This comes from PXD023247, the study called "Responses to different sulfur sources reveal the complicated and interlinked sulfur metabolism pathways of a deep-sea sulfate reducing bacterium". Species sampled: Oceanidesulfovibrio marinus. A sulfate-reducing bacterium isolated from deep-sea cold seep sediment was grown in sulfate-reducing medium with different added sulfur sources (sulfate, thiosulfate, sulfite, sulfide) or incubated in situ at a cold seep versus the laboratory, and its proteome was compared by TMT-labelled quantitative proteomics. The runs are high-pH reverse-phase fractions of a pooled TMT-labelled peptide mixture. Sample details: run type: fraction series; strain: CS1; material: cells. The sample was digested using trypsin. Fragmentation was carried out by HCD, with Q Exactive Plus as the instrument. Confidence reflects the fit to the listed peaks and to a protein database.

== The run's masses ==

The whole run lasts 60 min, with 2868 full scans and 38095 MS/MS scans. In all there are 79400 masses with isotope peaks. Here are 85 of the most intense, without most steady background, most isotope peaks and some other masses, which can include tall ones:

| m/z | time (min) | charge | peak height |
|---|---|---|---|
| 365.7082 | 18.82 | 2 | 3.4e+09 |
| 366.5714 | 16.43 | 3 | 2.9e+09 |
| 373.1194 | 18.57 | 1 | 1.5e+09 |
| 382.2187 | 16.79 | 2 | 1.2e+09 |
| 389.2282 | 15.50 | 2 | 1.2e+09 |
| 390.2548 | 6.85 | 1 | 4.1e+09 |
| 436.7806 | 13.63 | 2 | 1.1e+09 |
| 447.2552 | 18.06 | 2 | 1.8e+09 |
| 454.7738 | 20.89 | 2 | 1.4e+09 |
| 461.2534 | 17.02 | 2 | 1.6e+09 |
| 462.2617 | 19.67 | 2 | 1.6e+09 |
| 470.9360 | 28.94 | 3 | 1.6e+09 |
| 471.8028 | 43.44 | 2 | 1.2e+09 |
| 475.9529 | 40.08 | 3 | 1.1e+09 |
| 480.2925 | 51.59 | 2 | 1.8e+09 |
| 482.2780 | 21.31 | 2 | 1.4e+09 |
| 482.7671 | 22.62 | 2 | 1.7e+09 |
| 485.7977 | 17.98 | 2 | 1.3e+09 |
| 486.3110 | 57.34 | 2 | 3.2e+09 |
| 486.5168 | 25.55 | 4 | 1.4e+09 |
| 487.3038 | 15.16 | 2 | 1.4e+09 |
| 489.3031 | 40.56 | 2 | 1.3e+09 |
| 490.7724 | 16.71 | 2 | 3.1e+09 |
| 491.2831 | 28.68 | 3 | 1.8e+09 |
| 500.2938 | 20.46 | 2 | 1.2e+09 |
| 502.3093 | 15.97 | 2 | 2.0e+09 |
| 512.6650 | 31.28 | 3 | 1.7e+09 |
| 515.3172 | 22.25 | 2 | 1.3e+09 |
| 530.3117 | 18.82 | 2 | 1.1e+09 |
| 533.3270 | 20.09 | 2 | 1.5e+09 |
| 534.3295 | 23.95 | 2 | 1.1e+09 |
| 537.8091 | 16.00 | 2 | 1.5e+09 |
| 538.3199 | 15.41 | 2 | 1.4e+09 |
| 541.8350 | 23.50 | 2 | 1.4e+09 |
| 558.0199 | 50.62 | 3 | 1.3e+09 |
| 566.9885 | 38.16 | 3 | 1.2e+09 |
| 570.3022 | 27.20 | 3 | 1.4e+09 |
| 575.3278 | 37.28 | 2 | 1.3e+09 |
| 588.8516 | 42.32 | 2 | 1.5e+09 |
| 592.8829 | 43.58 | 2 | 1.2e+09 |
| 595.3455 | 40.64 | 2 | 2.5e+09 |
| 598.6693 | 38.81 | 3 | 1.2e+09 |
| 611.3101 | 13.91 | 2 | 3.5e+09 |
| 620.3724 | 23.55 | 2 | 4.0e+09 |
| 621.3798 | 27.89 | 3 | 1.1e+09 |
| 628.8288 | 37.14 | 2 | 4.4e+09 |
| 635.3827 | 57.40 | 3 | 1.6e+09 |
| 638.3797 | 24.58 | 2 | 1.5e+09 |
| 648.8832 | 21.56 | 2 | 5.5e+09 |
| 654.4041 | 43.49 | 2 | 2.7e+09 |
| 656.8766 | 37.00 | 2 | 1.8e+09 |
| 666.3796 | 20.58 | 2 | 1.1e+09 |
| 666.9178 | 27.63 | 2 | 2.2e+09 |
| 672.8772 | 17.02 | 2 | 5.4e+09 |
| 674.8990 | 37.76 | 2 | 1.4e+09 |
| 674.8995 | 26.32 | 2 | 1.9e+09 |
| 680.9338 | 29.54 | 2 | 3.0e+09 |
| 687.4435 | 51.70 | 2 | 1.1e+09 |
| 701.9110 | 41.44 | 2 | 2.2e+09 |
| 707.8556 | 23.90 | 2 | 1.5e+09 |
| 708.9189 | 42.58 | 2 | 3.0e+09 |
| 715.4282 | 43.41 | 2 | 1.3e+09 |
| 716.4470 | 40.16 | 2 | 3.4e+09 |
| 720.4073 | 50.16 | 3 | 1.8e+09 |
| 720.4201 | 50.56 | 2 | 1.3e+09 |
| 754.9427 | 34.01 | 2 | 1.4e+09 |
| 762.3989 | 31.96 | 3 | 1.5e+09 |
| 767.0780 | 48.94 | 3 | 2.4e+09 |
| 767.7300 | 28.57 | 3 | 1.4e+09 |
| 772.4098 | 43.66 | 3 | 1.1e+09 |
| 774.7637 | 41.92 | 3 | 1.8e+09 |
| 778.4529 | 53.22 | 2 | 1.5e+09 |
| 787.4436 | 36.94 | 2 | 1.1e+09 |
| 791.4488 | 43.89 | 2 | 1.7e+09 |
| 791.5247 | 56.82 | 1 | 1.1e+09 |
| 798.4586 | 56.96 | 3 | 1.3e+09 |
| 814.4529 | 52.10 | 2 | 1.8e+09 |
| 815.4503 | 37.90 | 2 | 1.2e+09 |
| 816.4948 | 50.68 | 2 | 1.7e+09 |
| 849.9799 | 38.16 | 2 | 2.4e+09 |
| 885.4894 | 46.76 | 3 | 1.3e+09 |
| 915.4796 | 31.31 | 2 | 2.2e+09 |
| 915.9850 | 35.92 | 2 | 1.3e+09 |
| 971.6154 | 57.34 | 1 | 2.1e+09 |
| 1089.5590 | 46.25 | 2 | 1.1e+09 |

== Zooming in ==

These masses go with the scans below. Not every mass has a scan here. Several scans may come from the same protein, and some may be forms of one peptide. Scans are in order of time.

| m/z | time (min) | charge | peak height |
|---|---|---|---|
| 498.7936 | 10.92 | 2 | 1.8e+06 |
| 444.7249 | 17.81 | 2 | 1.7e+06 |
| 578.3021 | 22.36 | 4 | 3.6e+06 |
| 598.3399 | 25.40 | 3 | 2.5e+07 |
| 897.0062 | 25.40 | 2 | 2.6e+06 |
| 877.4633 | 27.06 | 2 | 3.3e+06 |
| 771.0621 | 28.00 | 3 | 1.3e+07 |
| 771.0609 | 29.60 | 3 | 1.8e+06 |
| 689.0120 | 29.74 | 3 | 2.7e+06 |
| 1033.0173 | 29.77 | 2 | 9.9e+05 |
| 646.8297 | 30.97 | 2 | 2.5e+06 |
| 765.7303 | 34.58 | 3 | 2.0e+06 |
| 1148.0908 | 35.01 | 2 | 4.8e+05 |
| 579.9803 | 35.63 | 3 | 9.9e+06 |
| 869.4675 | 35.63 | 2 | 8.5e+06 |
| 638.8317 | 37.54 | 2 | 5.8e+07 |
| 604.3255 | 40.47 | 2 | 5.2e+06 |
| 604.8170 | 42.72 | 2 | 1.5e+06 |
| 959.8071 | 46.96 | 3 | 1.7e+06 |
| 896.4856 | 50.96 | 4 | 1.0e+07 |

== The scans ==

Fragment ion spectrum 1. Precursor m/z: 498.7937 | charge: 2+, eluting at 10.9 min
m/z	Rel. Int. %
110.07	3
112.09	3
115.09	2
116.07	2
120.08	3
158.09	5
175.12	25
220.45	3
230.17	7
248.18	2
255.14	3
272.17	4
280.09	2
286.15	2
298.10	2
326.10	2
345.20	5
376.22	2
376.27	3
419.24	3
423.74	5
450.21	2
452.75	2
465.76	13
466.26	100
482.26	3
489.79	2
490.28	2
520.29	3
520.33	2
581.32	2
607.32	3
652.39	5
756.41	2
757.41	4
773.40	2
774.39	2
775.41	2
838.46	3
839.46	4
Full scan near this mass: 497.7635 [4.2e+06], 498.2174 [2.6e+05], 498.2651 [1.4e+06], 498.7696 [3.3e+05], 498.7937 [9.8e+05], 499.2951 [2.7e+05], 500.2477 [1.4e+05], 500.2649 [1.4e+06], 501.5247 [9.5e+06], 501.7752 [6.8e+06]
Interpreted peaks: 175.12 y1 +R, 652.39 y6, 345.20 b1 +[TMT6plex]-D, 482.26 b2 +H, 581.32 b3 +V, 376.22 b5²⁺ +LG, 158.09 y1-NH3, 286.15 y3-NH3, 489.79 precursor-H2O²⁺, 110.07 imm H, 112.09 imm R-NH3, 230.17 cleaved tag
Sequence: [TMT6plex]-DHVLGAR [near certain]
Protein: 4Fe-4S dicluster domain-containing protein (E8L03_18765, A0ABX6NJR6)

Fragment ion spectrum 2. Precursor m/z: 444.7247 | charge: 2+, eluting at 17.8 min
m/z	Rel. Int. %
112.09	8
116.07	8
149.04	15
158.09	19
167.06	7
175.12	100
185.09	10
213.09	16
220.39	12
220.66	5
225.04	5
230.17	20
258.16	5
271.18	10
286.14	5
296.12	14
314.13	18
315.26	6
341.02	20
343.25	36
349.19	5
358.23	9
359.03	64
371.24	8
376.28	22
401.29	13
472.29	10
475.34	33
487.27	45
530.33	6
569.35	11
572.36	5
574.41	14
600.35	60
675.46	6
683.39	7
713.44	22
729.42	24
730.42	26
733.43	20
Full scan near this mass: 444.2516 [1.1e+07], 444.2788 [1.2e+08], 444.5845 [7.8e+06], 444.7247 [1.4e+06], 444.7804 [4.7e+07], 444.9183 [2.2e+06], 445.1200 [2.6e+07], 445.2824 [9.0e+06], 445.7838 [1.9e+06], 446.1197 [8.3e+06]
Interpreted peaks: no assignments
Sequence: no peptide assigned

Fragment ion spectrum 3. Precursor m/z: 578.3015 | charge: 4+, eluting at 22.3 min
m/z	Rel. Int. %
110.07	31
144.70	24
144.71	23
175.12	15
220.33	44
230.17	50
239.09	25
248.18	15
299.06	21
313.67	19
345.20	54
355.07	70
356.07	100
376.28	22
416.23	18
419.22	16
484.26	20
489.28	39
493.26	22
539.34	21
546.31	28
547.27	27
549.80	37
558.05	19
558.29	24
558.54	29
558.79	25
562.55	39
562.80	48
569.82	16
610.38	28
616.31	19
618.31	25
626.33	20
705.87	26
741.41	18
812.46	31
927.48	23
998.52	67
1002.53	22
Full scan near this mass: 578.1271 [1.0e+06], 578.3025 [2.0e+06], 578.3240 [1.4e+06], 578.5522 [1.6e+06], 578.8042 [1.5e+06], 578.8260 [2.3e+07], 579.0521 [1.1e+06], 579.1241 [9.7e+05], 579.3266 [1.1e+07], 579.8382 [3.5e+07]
Interpreted peaks: 175.12 y1 +R, 489.28 y4 +TNV, 626.33 y5 +H, 313.67 y5²⁺, 419.22 y7²⁺ +PN, 110.07 imm H, 230.17 cleaved tag
Sequence: [TMT6plex]-NGVDAGSM[Oxidation]VLLGNPNHTNVR [toss-up]
Protein: Phosphomethylpyrimidine synthase (thiC, A0ABX6NIP5), if the peptide is right

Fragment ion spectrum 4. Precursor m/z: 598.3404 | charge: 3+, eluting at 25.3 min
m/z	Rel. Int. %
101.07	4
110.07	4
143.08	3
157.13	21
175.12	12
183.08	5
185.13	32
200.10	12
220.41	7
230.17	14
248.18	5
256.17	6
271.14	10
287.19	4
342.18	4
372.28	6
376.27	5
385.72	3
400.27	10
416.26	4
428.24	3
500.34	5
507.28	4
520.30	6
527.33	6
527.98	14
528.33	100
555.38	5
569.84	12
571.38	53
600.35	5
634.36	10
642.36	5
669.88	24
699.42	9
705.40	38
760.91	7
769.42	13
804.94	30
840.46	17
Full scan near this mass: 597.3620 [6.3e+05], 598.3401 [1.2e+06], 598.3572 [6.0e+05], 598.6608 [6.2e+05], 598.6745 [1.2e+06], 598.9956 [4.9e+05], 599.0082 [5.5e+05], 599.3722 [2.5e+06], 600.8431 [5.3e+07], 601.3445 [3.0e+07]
Interpreted peaks: 175.12 y1 +R, 416.26 y4 +AVA, 642.36 y6 +PE, 428.24 y8²⁺ +GR, 520.30 y10²⁺ +AL, 569.84 y11²⁺ +V, 634.36 y12²⁺ +E, 669.88 y13²⁺ +A, 705.40 y14²⁺ +A, 769.42 y15²⁺ +Q, 804.94 y16²⁺ +A, 840.46 y17²⁺ +A, 185.13 b2 +IA, 256.17 b3 +A, 760.91 y15-NH3²⁺, 157.13 a2, 143.08 int(AA), 200.10 int(AQ), 271.14 int(AAQ), 342.18 int(AAQA), 101.07 imm Q
Sequence: IAAQAAEVALGRPEAVAR [near certain]
Protein: Phosphomethylpyrimidine synthase (thiC, A0ABX6NIP5)

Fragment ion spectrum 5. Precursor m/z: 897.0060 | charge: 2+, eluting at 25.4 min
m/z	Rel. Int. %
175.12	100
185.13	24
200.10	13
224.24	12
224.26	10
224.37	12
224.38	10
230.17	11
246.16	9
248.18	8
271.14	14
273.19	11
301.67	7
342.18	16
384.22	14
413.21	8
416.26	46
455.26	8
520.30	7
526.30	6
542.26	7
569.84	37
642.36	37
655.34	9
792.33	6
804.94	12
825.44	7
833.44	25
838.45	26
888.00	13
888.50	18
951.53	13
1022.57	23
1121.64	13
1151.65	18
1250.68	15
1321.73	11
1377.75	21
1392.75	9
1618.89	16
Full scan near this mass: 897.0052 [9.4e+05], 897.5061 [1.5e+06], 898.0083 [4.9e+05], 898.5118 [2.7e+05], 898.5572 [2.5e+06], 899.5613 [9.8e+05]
Same neutral mass as scan 4, at another charge and at about the same time. The peaks in common include scan 4's b2, y1, y4, y6, y10²⁺, y11²⁺ and y16²⁺.
Interpreted peaks: 175.12 y1 +R, 246.16 y2 +A, 416.26 y4 +AV, 642.36 y6 +PE, 520.30 y10²⁺, 569.84 y11²⁺ +V, 804.94 y16²⁺, 185.13 b2 +IA, 384.22 b4 +AQ, 455.26 b5 +A, 526.30 b6 +A, 655.34 b7 +E, 825.44 b9 +VA, 1151.65 b12 +LGR, 1377.75 b14 +PE, 1618.89 b17 +AVA, 838.45 y8-NH3, 951.53 y9-NH3, 1022.57 y10-NH3, 1121.64 y11-NH3, 1250.68 y12-NH3, 1321.73 y13-NH3, 1392.75 y14-NH3, 888.00 precursor-H2O²⁺, 200.10 int(AQ), 271.14 int(AAQ), 342.18 int(AAQA), 888.50 precursor-H2O²⁺ iso1
Sequence: IAAQAAEVALGRPEAVAR [near certain]
Protein: Phosphomethylpyrimidine synthase (thiC, A0ABX6NIP5)

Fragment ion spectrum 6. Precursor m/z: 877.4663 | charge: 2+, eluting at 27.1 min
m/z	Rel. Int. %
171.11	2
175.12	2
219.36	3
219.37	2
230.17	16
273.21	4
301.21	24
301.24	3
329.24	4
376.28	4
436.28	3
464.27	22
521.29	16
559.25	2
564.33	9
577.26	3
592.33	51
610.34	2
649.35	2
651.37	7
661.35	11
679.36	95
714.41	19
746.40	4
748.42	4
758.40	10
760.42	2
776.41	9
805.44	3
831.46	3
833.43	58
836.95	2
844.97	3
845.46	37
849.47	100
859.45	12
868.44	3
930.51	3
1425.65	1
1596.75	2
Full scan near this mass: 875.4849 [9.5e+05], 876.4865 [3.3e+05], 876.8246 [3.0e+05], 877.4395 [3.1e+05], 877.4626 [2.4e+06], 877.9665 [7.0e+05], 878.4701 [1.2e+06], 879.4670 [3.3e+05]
Interpreted peaks: 376.28 y1 +K[TMT6plex], 930.51 y6, 329.24 b1 +[TMT6plex]-V, 760.42 b5-CH4SO, 301.24 a1, 845.46 precursor-CH4SO²⁺, 230.17 cleaved tag
Sequence: [TMT6plex]-VNSM[Oxidation]FPEAQEK[TMT6plex] [very likely]
Protein: Uncharacterized protein (E8L03_06230, A0ABX6NKQ1)

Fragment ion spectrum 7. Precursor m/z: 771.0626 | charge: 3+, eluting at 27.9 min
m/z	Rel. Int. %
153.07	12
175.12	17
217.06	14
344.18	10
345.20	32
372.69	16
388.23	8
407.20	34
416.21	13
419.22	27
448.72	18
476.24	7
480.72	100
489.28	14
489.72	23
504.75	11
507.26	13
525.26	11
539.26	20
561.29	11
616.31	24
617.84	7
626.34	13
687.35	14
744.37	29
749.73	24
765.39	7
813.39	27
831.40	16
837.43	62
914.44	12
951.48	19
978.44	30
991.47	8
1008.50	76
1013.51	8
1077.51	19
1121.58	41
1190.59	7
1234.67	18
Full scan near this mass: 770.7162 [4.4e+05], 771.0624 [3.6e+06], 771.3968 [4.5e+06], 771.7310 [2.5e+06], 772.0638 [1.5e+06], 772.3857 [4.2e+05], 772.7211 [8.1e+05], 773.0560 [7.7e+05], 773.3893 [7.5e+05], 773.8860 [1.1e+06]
Interpreted peaks: 175.12 y1 +R, 388.23 y3 +NV, 489.28 y4 +T, 626.34 y5 +H, 837.43 y7 +PN, 419.22 y7²⁺, 951.48 y8 +N, 476.24 y8²⁺, 1008.50 y9 +G, 504.75 y9²⁺, 1121.58 y10 +L, 561.29 y10²⁺, 1234.67 y11 +L, 617.84 y11²⁺, 345.20 b1 +[TMT6plex]-N[Deamidated], 616.31 b4 +GVD, 687.35 b5 +A, 744.37 b6 +G, 831.40 b7 +S, 978.44 b8 +M[Oxidation], 1077.51 b9 +V, 1190.59 b10 +L, 991.47 y9-NH3, 813.39 b7-H2O, 914.44 b8-CH4SO, 1013.51 b9-CH4SO, 749.73 precursor-CH4SO³⁺, 765.39 precursor-NH3³⁺
Sequence: [TMT6plex]-N[Deamidated]GVDAGSM[Oxidation]VLLGNPNHTNVR [near certain]
Protein: Phosphomethylpyrimidine synthase (thiC, A0ABX6NIP5)

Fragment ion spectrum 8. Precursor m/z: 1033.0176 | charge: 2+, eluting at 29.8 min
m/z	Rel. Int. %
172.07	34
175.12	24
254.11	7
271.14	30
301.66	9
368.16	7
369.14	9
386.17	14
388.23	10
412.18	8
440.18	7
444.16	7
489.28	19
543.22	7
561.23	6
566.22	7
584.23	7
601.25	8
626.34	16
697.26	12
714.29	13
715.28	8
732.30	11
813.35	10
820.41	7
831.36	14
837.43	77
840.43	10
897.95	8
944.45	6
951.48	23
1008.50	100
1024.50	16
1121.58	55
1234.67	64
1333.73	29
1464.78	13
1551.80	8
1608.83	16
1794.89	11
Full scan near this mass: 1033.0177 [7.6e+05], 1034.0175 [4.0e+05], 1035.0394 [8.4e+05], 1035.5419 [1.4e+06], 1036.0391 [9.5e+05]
Relative to scan 7, the neutral mass is about 246.15 Da lighter. Recurring here: that scan's y3, y4, y5, y7, y8, y9, y10 and y11. Moved by the same mass: scan 7's b8 to 732.30, b9 to 831.36, b10 to 944.45.
Interpreted peaks: 175.12 y1 +R, 388.23 y3 +NV, 489.28 y4 +T, 626.34 y5 +H, 837.43 y7 +PN, 951.48 y8 +N, 1008.50 y9 +G, 1121.58 y10 +L, 1234.67 y11 +L, 1333.73 y12 +V, 1464.78 y13 +M, 1551.80 y14 +S, 1608.83 y15 +G, 840.43 y16²⁺ +A, 1794.89 y17 +D, 897.95 y17²⁺, 172.07 b2 +NG, 271.14 b3 +V, 386.17 b4 +D, 601.25 b7 +AGS, 732.30 b8 +M, 831.36 b9 +V, 944.45 b10 +L, 820.41 y7-NH3, 254.11 b3-NH3, 368.16 b4-H2O, 369.14 b4-NH3, 440.18 b5-NH3, 584.23 b7-NH3, 714.29 b8-H2O, 715.28 b8-NH3, 813.35 b9-H2O, 1024.50 precursor-NH3²⁺
Sequence: NGVDAGSMVLLGNPNHTNVR [near certain]
Protein: Phosphomethylpyrimidine synthase (thiC, A0ABX6NIP5)

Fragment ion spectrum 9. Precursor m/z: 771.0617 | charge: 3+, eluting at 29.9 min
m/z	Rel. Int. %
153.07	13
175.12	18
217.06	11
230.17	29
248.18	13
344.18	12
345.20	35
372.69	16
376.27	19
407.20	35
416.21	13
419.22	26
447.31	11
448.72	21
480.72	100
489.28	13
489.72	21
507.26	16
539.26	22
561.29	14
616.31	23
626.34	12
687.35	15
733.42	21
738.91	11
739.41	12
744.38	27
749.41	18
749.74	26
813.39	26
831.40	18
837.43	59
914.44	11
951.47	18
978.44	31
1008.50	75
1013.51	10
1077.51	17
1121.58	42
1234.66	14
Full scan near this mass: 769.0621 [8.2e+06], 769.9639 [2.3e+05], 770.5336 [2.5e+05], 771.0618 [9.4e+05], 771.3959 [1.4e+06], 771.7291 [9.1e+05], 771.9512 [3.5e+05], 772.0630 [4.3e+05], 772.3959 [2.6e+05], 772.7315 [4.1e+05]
The same precursor as scan 7, but 2 min later. The peaks in common include that scan's y5, y7, y7²⁺, y8, y9, y10, y10²⁺ and y11.
Interpreted peaks: 175.12 y1 +R, 489.28 y4 +TNV, 626.34 y5 +H, 837.43 y7 +PN, 419.22 y7²⁺, 951.47 y8 +N, 1008.50 y9 +G, 1121.58 y10 +L, 561.29 y10²⁺, 1234.66 y11 +L, 345.20 b1 +[TMT6plex]-N[Deamidated], 616.31 b4 +GVD, 687.35 b5 +A, 744.38 b6 +G, 831.40 b7 +S, 978.44 b8 +M[Oxidation], 1077.51 b9 +V, 813.39 b7-H2O, 914.44 b8-CH4SO, 1013.51 b9-CH4SO, 230.17 cleaved tag
Sequence: [TMT6plex]-N[Deamidated]GVDAGSM[Oxidation]VLLGNPNHTNVR [near certain]
Protein: Phosphomethylpyrimidine synthase (thiC, A0ABX6NIP5)

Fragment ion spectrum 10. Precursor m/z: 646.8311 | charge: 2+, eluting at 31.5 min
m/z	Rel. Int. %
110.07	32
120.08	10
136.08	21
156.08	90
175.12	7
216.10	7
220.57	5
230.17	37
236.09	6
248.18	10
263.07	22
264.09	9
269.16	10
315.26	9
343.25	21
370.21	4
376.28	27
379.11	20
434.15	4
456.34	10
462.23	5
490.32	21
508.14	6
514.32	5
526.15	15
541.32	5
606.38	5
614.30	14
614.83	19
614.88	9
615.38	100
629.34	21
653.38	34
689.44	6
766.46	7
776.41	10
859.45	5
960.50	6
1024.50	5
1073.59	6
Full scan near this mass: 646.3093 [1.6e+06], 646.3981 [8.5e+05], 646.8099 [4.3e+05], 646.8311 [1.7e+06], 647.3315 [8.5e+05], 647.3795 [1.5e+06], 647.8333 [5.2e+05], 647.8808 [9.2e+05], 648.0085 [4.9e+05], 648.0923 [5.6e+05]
Interpreted peaks: 156.08 y1 +H, 269.16 y2 +L, 370.21 y3 +T, 514.32 b3 +[TMT6plex]-QGV, 629.34 b4 +D, 776.41 b5 +F, 1024.50 b7 +M[Oxidation]T, 859.45 b6-CH4SO, 960.50 b7-CH4SO, 1073.59 b8-CH4SO, 614.83 precursor-CH4SO²⁺, 110.07 imm H, 120.08 imm F, 230.17 cleaved tag
Sequence: [TMT6plex]-QGVDFM[Oxidation]TLH [near certain]
Protein: Phosphomethylpyrimidine synthase (thiC, A0ABX6NIP5)

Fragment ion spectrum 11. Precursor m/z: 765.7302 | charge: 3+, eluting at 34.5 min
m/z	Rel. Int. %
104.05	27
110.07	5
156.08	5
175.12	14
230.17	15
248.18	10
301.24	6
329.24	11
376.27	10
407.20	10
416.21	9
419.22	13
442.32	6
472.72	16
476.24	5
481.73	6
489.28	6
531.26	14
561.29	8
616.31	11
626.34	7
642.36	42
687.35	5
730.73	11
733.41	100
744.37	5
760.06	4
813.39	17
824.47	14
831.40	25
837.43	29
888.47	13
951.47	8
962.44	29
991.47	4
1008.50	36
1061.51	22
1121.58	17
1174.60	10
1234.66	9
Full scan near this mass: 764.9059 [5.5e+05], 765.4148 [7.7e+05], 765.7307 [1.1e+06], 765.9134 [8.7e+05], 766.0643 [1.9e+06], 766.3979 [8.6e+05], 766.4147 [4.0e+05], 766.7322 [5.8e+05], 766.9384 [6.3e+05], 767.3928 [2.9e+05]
Against scan 9, the neutral mass is about 15.99 Da lighter. Shared peaks include scan 9's y5, y7, y7²⁺, y8, y9, y10, y10²⁺ and y11. Shifted by that mass: that scan's b8 to 962.44, b9 to 1061.51.
Interpreted peaks: 175.12 y1 +R, 489.28 y4 +TNV, 626.34 y5 +H, 837.43 y7 +PN, 419.22 y7²⁺, 951.47 y8 +N, 476.24 y8²⁺, 1008.50 y9 +G, 1121.58 y10 +L, 561.29 y10²⁺, 1234.66 y11 +L, 616.31 b4, 687.35 b5 +A, 744.37 b6 +G, 831.40 b7 +S, 962.44 b8 +M, 1061.51 b9 +V, 1174.60 b10 +L, 991.47 y9-NH3, 813.39 b7-H2O, 760.06 precursor-NH3³⁺, 104.05 imm M, 110.07 imm H, 230.17 cleaved tag
Sequence: [TMT6plex]-N[Deamidated]GVDAGSMVLLGNPNHTNVR [very likely]
Protein: Phosphomethylpyrimidine synthase (thiC, A0ABX6NIP5)

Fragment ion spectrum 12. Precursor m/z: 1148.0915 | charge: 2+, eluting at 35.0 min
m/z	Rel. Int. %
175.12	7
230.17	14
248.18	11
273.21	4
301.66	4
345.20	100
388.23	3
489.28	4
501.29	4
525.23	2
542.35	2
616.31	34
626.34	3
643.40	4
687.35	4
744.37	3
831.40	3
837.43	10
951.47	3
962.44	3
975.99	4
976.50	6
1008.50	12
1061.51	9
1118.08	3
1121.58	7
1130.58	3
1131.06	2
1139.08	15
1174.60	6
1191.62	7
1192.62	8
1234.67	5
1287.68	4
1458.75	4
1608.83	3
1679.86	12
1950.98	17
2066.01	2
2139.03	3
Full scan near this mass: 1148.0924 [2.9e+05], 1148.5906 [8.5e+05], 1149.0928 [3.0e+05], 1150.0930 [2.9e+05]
Same neutral mass as scan 11, at another charge and at about the same time. The peaks in common include that scan's y1, y4, y5, y7, y8, y9, y10 and y11.
Interpreted peaks: 175.12 y1 +R, 388.23 y3 +NV, 489.28 y4 +T, 626.34 y5 +H, 837.43 y7 +PN, 951.47 y8 +N, 1008.50 y9 +G, 1121.58 y10 +L, 1234.67 y11 +L, 1608.83 y15, 1679.86 y16 +A, 1950.98 y19 +GVD, 975.99 y19²⁺, 345.20 b1 +[TMT6plex]-N[Deamidated], 501.29 b3 +GV, 616.31 b4 +D, 687.35 b5 +A, 744.37 b6 +G, 831.40 b7 +S, 962.44 b8 +M, 1061.51 b9 +V, 1174.60 b10 +L, 1287.68 b11 +L, 1458.75 b13 +GN, 1139.08 precursor-H2O²⁺, 230.17 cleaved tag, 976.50 y19²⁺ iso1
Sequence: [TMT6plex]-N[Deamidated]GVDAGSMVLLGNPNHTNVR [near certain]
Protein: Phosphomethylpyrimidine synthase (thiC, A0ABX6NIP5)

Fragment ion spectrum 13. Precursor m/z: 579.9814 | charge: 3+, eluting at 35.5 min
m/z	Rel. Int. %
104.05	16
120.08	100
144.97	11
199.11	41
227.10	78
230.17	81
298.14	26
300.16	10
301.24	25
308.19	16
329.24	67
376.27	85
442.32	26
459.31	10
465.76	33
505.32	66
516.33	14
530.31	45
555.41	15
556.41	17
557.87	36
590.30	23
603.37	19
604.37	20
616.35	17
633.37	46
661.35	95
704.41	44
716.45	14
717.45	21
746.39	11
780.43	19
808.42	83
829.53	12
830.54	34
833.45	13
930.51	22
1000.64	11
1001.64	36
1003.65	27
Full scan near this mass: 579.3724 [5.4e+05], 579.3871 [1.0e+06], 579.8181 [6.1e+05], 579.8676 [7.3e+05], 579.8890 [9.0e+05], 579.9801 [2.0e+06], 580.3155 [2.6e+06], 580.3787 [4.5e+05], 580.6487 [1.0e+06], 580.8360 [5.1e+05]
Against scan 6, the neutral mass is about 16.00 Da lighter. The peaks in common include scan 6's b1, y1 and y6.
Interpreted peaks: 376.27 y1 +K[TMT6plex], 505.32 y2 +E, 633.37 y3 +Q, 704.41 y4 +A, 833.45 y5 +E, 930.51 y6 +P, 465.76 y6²⁺, 329.24 b1 +[TMT6plex]-V, 530.31 b3 +NS, 661.35 b4 +M, 808.42 b5 +F, 616.35 y3-NH3, 308.19 y3-H2O²⁺, 301.24 a1, 780.43 a5, 199.11 int(PE-CO), 227.10 int(PE), 298.14 int(PEA), 104.05 imm M, 120.08 imm F, 230.17 cleaved tag
Sequence: [TMT6plex]-VNSMFPEAQEK[TMT6plex] [near certain]
Protein: Uncharacterized protein (E8L03_06230, A0ABX6NKQ1)

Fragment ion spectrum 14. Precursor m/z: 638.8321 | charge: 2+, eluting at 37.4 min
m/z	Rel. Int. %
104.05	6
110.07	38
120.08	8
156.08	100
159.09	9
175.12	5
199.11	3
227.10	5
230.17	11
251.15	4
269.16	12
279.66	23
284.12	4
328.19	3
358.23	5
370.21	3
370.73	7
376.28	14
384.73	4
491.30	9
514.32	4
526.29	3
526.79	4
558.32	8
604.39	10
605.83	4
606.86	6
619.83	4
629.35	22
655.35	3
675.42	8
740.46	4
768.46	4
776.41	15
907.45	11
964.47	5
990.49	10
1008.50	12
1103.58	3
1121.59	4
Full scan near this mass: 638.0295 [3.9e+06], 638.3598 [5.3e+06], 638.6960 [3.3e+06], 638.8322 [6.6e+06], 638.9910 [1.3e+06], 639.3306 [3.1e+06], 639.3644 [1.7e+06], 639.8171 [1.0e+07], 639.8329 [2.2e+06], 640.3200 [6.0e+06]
Against scan 10, the neutral mass is about 16.00 Da lighter. The peaks in common include that scan's b3, b4, b5, y1, y2 and y3. Moved by the same mass: that scan's b7 to 1008.50.
Interpreted peaks: 156.08 y1 +H, 269.16 y2 +L, 370.21 y3 +T, 358.23 b1 +[TMT6plex]-Q, 514.32 b3 +GV, 629.35 b4 +D, 776.41 b5 +F, 907.45 b6 +M, 1008.50 b7 +T, 1121.59 b8 +L, 251.15 y2-H2O, 990.49 b7-H2O, 1103.58 b8-H2O, 104.05 imm M, 110.07 imm H, 120.08 imm F, 230.17 cleaved tag
Sequence: [TMT6plex]-QGVDFMTLH [near certain]
Protein: Phosphomethylpyrimidine synthase (thiC, A0ABX6NIP5)

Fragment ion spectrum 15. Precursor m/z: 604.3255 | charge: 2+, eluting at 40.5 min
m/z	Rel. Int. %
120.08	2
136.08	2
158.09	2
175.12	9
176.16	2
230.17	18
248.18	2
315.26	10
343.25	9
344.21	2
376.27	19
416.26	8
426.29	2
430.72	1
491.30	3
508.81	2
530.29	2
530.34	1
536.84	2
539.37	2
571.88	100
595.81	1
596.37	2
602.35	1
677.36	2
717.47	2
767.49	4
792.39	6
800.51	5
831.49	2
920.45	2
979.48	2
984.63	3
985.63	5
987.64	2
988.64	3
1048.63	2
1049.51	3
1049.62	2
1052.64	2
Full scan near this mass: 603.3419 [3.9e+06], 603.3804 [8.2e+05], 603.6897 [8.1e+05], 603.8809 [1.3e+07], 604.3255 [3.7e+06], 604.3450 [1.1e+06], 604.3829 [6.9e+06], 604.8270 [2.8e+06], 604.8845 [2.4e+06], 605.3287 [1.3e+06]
Interpreted peaks: 175.12 y1 +R, 416.26 y3 +QL, 344.21 b1 +[TMT6plex]-N, 530.29 b2 +W, 677.36 b3 +F, 792.39 b4 +D, 920.45 b5 +Q, 158.09 y1-NH3, 595.81 precursor-NH3²⁺, 120.08 imm F, 230.17 cleaved tag
Sequence: [TMT6plex]-NWFDQLR [very likely]
Protein: Uncharacterized protein (E8L03_06230, A0ABX6NKQ1)

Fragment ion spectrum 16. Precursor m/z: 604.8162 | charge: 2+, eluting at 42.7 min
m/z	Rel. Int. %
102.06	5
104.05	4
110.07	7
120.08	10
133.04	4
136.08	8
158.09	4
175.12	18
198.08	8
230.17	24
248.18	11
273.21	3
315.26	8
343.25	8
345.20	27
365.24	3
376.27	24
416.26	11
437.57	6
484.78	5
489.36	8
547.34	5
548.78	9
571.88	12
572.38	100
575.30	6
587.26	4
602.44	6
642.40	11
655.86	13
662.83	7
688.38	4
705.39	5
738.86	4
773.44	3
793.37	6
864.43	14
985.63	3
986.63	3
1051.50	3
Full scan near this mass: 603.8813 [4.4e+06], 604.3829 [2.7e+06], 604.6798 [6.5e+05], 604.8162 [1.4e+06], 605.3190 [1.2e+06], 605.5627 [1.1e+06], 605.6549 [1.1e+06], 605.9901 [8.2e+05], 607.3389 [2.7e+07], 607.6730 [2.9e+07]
Compared with scan 15, the neutral mass is about 0.98 Da heavier. Recurring here: scan 15's y1 and y3. Moved by the same mass: that scan's b1 to 345.20, b4 to 793.37.
Interpreted peaks: 175.12 y1 +R, 416.26 y3 +QL, 864.43 y6 +WFD, 345.20 b1 +[TMT6plex]-N[Deamidated], 793.37 b4 +WFD, 158.09 y1-NH3, 120.08 imm F, 230.17 cleaved tag
Sequence: [TMT6plex]-N[Deamidated]WFDQLR [very likely]
Protein: Uncharacterized protein (E8L03_06230, A0ABX6NKQ1)

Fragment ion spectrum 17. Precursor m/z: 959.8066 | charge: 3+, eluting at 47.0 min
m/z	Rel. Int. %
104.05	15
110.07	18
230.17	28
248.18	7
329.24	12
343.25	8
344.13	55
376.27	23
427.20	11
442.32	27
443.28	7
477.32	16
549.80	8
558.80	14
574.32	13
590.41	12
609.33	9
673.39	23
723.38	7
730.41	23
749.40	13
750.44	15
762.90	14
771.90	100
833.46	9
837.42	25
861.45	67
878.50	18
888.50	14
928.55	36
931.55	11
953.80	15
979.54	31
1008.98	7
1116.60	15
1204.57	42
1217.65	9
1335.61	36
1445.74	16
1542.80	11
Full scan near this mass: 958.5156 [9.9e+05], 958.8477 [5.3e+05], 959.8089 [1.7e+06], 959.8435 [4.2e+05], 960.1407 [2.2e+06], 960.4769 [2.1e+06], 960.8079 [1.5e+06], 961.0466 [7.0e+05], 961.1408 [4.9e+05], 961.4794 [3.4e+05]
Interpreted peaks: 376.27 y1 +K[TMT6plex], 477.32 y2 +T, 590.41 y3 +L, 750.44 y4 +C[Carbamidomethyl], 878.50 y5 +Q, 979.54 y6 +T, 1116.60 y7 +H, 558.80 y7²⁺, 1217.65 y8 +T, 609.33 y8²⁺, 1445.74 y10 +PM, 723.38 y10²⁺, 1542.80 y11 +P, 771.90 y11²⁺, 837.42 y12²⁺ +M, 1008.98 y15²⁺ +PMD, 329.24 b1 +[TMT6plex]-V, 443.28 b2 +N, 574.32 b3 +M, 673.39 b4 +V, 730.41 b5 +G, 861.45 b6 +M, 1204.57 b9 +PMD, 1335.61 b10 +M, 549.80 y7-H2O²⁺, 762.90 y11-H2O²⁺, 833.46 a6, 953.80 precursor-H2O³⁺, 344.13 int(PMD), 427.20 int(PPMT), 104.05 imm M, 110.07 imm H, 230.17 cleaved tag
Sequence: [TMT6plex]-VNMVGMPMDMPPMTHTQC[Carbamidomethyl]LTK[TMT6plex] [near certain]
Protein: DUF3617 family protein (DQK91_06140, A0A6P1ZIF0)

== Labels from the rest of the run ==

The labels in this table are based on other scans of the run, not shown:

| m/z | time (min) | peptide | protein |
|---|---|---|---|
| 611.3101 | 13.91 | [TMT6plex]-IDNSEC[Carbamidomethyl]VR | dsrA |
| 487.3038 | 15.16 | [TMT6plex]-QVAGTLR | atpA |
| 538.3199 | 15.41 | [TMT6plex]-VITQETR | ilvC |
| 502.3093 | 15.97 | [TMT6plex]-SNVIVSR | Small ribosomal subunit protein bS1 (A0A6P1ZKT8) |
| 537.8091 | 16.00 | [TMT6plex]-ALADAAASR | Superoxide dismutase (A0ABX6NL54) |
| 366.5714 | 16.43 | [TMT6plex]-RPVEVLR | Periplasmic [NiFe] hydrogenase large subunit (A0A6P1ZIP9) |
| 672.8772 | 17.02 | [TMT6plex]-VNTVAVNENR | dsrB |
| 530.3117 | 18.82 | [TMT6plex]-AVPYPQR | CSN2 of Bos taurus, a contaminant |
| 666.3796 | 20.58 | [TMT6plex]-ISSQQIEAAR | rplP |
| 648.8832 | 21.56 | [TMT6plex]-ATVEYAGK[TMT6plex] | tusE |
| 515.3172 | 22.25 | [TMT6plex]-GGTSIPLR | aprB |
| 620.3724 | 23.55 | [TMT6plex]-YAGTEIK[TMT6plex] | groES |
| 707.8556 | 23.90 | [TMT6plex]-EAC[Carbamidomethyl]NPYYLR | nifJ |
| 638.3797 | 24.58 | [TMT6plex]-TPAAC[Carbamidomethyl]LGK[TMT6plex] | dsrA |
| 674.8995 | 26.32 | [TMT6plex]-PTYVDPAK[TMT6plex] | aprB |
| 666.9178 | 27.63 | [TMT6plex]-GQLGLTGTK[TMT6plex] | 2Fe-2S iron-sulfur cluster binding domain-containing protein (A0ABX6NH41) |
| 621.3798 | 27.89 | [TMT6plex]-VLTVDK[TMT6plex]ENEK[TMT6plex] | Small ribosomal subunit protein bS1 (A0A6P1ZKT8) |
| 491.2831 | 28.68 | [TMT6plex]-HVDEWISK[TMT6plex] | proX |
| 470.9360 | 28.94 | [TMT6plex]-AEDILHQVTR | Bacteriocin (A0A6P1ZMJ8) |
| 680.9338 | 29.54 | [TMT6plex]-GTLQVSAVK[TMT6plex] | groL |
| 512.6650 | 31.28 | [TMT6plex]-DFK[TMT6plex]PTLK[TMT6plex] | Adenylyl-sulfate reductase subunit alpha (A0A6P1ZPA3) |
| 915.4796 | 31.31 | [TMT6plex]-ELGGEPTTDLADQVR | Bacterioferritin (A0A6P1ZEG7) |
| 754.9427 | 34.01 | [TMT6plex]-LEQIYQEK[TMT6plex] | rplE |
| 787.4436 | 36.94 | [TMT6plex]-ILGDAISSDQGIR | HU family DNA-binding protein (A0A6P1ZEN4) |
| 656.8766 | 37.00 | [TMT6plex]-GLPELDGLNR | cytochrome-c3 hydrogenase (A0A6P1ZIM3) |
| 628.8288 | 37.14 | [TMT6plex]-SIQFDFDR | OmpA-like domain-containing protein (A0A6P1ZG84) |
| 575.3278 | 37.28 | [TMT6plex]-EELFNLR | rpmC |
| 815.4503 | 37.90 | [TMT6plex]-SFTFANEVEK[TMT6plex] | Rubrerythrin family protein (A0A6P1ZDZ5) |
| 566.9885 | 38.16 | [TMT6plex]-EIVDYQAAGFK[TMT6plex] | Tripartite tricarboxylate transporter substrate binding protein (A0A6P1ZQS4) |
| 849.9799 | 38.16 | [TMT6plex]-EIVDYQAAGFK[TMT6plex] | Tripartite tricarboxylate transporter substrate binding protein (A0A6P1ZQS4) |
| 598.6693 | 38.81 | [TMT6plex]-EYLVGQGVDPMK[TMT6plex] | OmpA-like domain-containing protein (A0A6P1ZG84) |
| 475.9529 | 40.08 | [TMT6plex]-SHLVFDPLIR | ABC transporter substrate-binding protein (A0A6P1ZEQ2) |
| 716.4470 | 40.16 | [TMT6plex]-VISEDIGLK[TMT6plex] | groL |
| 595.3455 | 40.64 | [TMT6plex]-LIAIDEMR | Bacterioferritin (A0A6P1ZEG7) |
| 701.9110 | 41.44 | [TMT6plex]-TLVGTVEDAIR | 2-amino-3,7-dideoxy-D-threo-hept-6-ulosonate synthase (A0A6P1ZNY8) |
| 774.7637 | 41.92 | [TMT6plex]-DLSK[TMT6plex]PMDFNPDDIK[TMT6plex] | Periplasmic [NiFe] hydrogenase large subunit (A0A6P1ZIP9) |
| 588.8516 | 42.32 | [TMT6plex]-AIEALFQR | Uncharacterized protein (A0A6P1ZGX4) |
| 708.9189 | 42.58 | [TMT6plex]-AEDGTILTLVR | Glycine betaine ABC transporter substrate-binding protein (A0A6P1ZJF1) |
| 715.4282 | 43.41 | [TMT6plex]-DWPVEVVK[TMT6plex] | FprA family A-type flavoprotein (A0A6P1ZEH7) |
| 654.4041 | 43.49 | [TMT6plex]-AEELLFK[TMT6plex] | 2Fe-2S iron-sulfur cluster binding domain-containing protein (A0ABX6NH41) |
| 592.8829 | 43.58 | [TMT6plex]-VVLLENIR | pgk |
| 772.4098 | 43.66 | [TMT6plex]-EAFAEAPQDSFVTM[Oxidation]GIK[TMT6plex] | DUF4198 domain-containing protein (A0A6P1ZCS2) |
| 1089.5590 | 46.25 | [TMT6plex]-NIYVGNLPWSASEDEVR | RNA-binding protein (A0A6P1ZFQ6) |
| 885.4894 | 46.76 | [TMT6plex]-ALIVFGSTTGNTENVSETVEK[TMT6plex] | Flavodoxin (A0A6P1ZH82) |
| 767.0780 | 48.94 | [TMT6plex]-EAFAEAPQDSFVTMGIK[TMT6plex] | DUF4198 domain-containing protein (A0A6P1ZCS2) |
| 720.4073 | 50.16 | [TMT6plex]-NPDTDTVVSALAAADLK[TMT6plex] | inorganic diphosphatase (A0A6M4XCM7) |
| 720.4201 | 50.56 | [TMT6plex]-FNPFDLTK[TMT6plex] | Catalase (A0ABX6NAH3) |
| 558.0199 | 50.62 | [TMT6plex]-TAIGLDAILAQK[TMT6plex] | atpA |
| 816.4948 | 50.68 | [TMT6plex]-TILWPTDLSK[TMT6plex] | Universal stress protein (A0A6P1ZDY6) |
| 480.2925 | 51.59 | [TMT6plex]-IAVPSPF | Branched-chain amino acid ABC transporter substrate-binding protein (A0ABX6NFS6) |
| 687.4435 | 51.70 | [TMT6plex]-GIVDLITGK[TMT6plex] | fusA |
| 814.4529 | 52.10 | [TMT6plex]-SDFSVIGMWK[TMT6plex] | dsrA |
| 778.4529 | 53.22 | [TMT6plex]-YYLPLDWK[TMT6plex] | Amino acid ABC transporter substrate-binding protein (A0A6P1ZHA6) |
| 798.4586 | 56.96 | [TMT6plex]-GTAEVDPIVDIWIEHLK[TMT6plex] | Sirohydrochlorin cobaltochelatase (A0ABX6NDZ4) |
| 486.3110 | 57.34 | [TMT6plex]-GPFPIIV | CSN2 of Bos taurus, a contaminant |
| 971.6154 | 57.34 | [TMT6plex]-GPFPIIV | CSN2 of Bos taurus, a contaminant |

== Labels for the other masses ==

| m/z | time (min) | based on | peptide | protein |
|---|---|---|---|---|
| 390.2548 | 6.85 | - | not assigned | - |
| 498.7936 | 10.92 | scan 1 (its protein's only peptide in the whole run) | [TMT6plex]-DHVLGAR | 4Fe-4S dicluster domain-containing protein (A0ABX6NJR6) (rests on one peptide) |
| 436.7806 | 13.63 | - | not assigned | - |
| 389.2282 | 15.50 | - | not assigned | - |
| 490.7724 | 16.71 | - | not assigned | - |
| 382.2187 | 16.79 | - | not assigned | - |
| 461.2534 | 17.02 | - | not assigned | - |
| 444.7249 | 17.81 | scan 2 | not assigned | - |
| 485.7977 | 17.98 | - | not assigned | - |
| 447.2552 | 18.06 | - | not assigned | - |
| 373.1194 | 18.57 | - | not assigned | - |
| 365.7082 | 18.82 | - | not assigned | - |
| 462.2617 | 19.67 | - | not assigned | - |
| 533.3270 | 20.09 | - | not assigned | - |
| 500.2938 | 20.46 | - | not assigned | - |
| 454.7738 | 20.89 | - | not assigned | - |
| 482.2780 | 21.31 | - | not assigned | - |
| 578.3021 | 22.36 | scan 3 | [TMT6plex]-NGVDAGSM[Oxidation]VLLGNPNHTNVR (uncertain) | thiC, if the peptide is right |
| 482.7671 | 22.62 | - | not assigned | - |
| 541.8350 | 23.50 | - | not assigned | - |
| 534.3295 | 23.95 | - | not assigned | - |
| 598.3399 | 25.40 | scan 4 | IAAQAAEVALGRPEAVAR | thiC |
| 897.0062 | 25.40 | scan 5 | IAAQAAEVALGRPEAVAR | thiC |
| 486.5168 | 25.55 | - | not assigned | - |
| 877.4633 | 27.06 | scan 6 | [TMT6plex]-VNSM[Oxidation]FPEAQEK[TMT6plex] | Uncharacterized protein (A0ABX6NKQ1) |
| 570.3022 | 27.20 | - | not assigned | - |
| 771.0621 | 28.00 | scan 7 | [TMT6plex]-N[Deamidated]GVDAGSM[Oxidation]VLLGNPNHTNVR | thiC |
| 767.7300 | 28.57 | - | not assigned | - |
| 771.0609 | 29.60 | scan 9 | [TMT6plex]-N[Deamidated]GVDAGSM[Oxidation]VLLGNPNHTNVR | thiC |
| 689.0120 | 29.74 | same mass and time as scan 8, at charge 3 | NGVDAGSMVLLGNPNHTNVR | thiC |
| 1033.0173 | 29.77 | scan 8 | NGVDAGSMVLLGNPNHTNVR | thiC |
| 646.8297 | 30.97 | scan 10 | [TMT6plex]-QGVDFM[Oxidation]TLH | thiC |
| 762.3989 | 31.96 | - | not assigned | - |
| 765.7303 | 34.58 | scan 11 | [TMT6plex]-N[Deamidated]GVDAGSMVLLGNPNHTNVR | thiC |
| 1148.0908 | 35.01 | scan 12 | [TMT6plex]-N[Deamidated]GVDAGSMVLLGNPNHTNVR | thiC |
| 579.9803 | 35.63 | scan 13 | [TMT6plex]-VNSMFPEAQEK[TMT6plex] | Uncharacterized protein (A0ABX6NKQ1) |
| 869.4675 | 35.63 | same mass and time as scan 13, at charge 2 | [TMT6plex]-VNSMFPEAQEK[TMT6plex] | Uncharacterized protein (A0ABX6NKQ1) |
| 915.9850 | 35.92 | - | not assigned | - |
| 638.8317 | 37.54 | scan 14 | [TMT6plex]-QGVDFMTLH | thiC |
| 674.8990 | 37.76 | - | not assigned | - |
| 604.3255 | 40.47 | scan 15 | [TMT6plex]-NWFDQLR | Uncharacterized protein (A0ABX6NKQ1) |
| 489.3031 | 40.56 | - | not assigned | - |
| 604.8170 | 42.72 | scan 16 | [TMT6plex]-N[Deamidated]WFDQLR | Uncharacterized protein (A0ABX6NKQ1) |
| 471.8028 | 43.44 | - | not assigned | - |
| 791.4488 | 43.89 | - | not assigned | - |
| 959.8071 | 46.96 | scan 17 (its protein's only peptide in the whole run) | [TMT6plex]-VNMVGMPMDMPPMTHTQC[Carbamidomethyl]LTK[TMT6plex] | DUF3617 family protein (A0A6P1ZIF0) (rests on one peptide) |
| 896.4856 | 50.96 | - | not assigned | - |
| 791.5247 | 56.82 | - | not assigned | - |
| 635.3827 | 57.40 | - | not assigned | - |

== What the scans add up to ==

- Scans 4, 5, 7, 8, 9, 10, 11, 12 and 14: 3 peptides of Phosphomethylpyrimidine synthase (thiC, A0ABX6NIP5). These scans cover residues 34-53, 157-165 and 353-370 of its 425 residues. Scan 3 may belong here too.
- Scans 6, 13, 15 and 16: 2 peptides of Uncharacterized protein (E8L03_06230, A0ABX6NKQ1). These scans cover residues 80-90 and 220-226 of its 390 residues.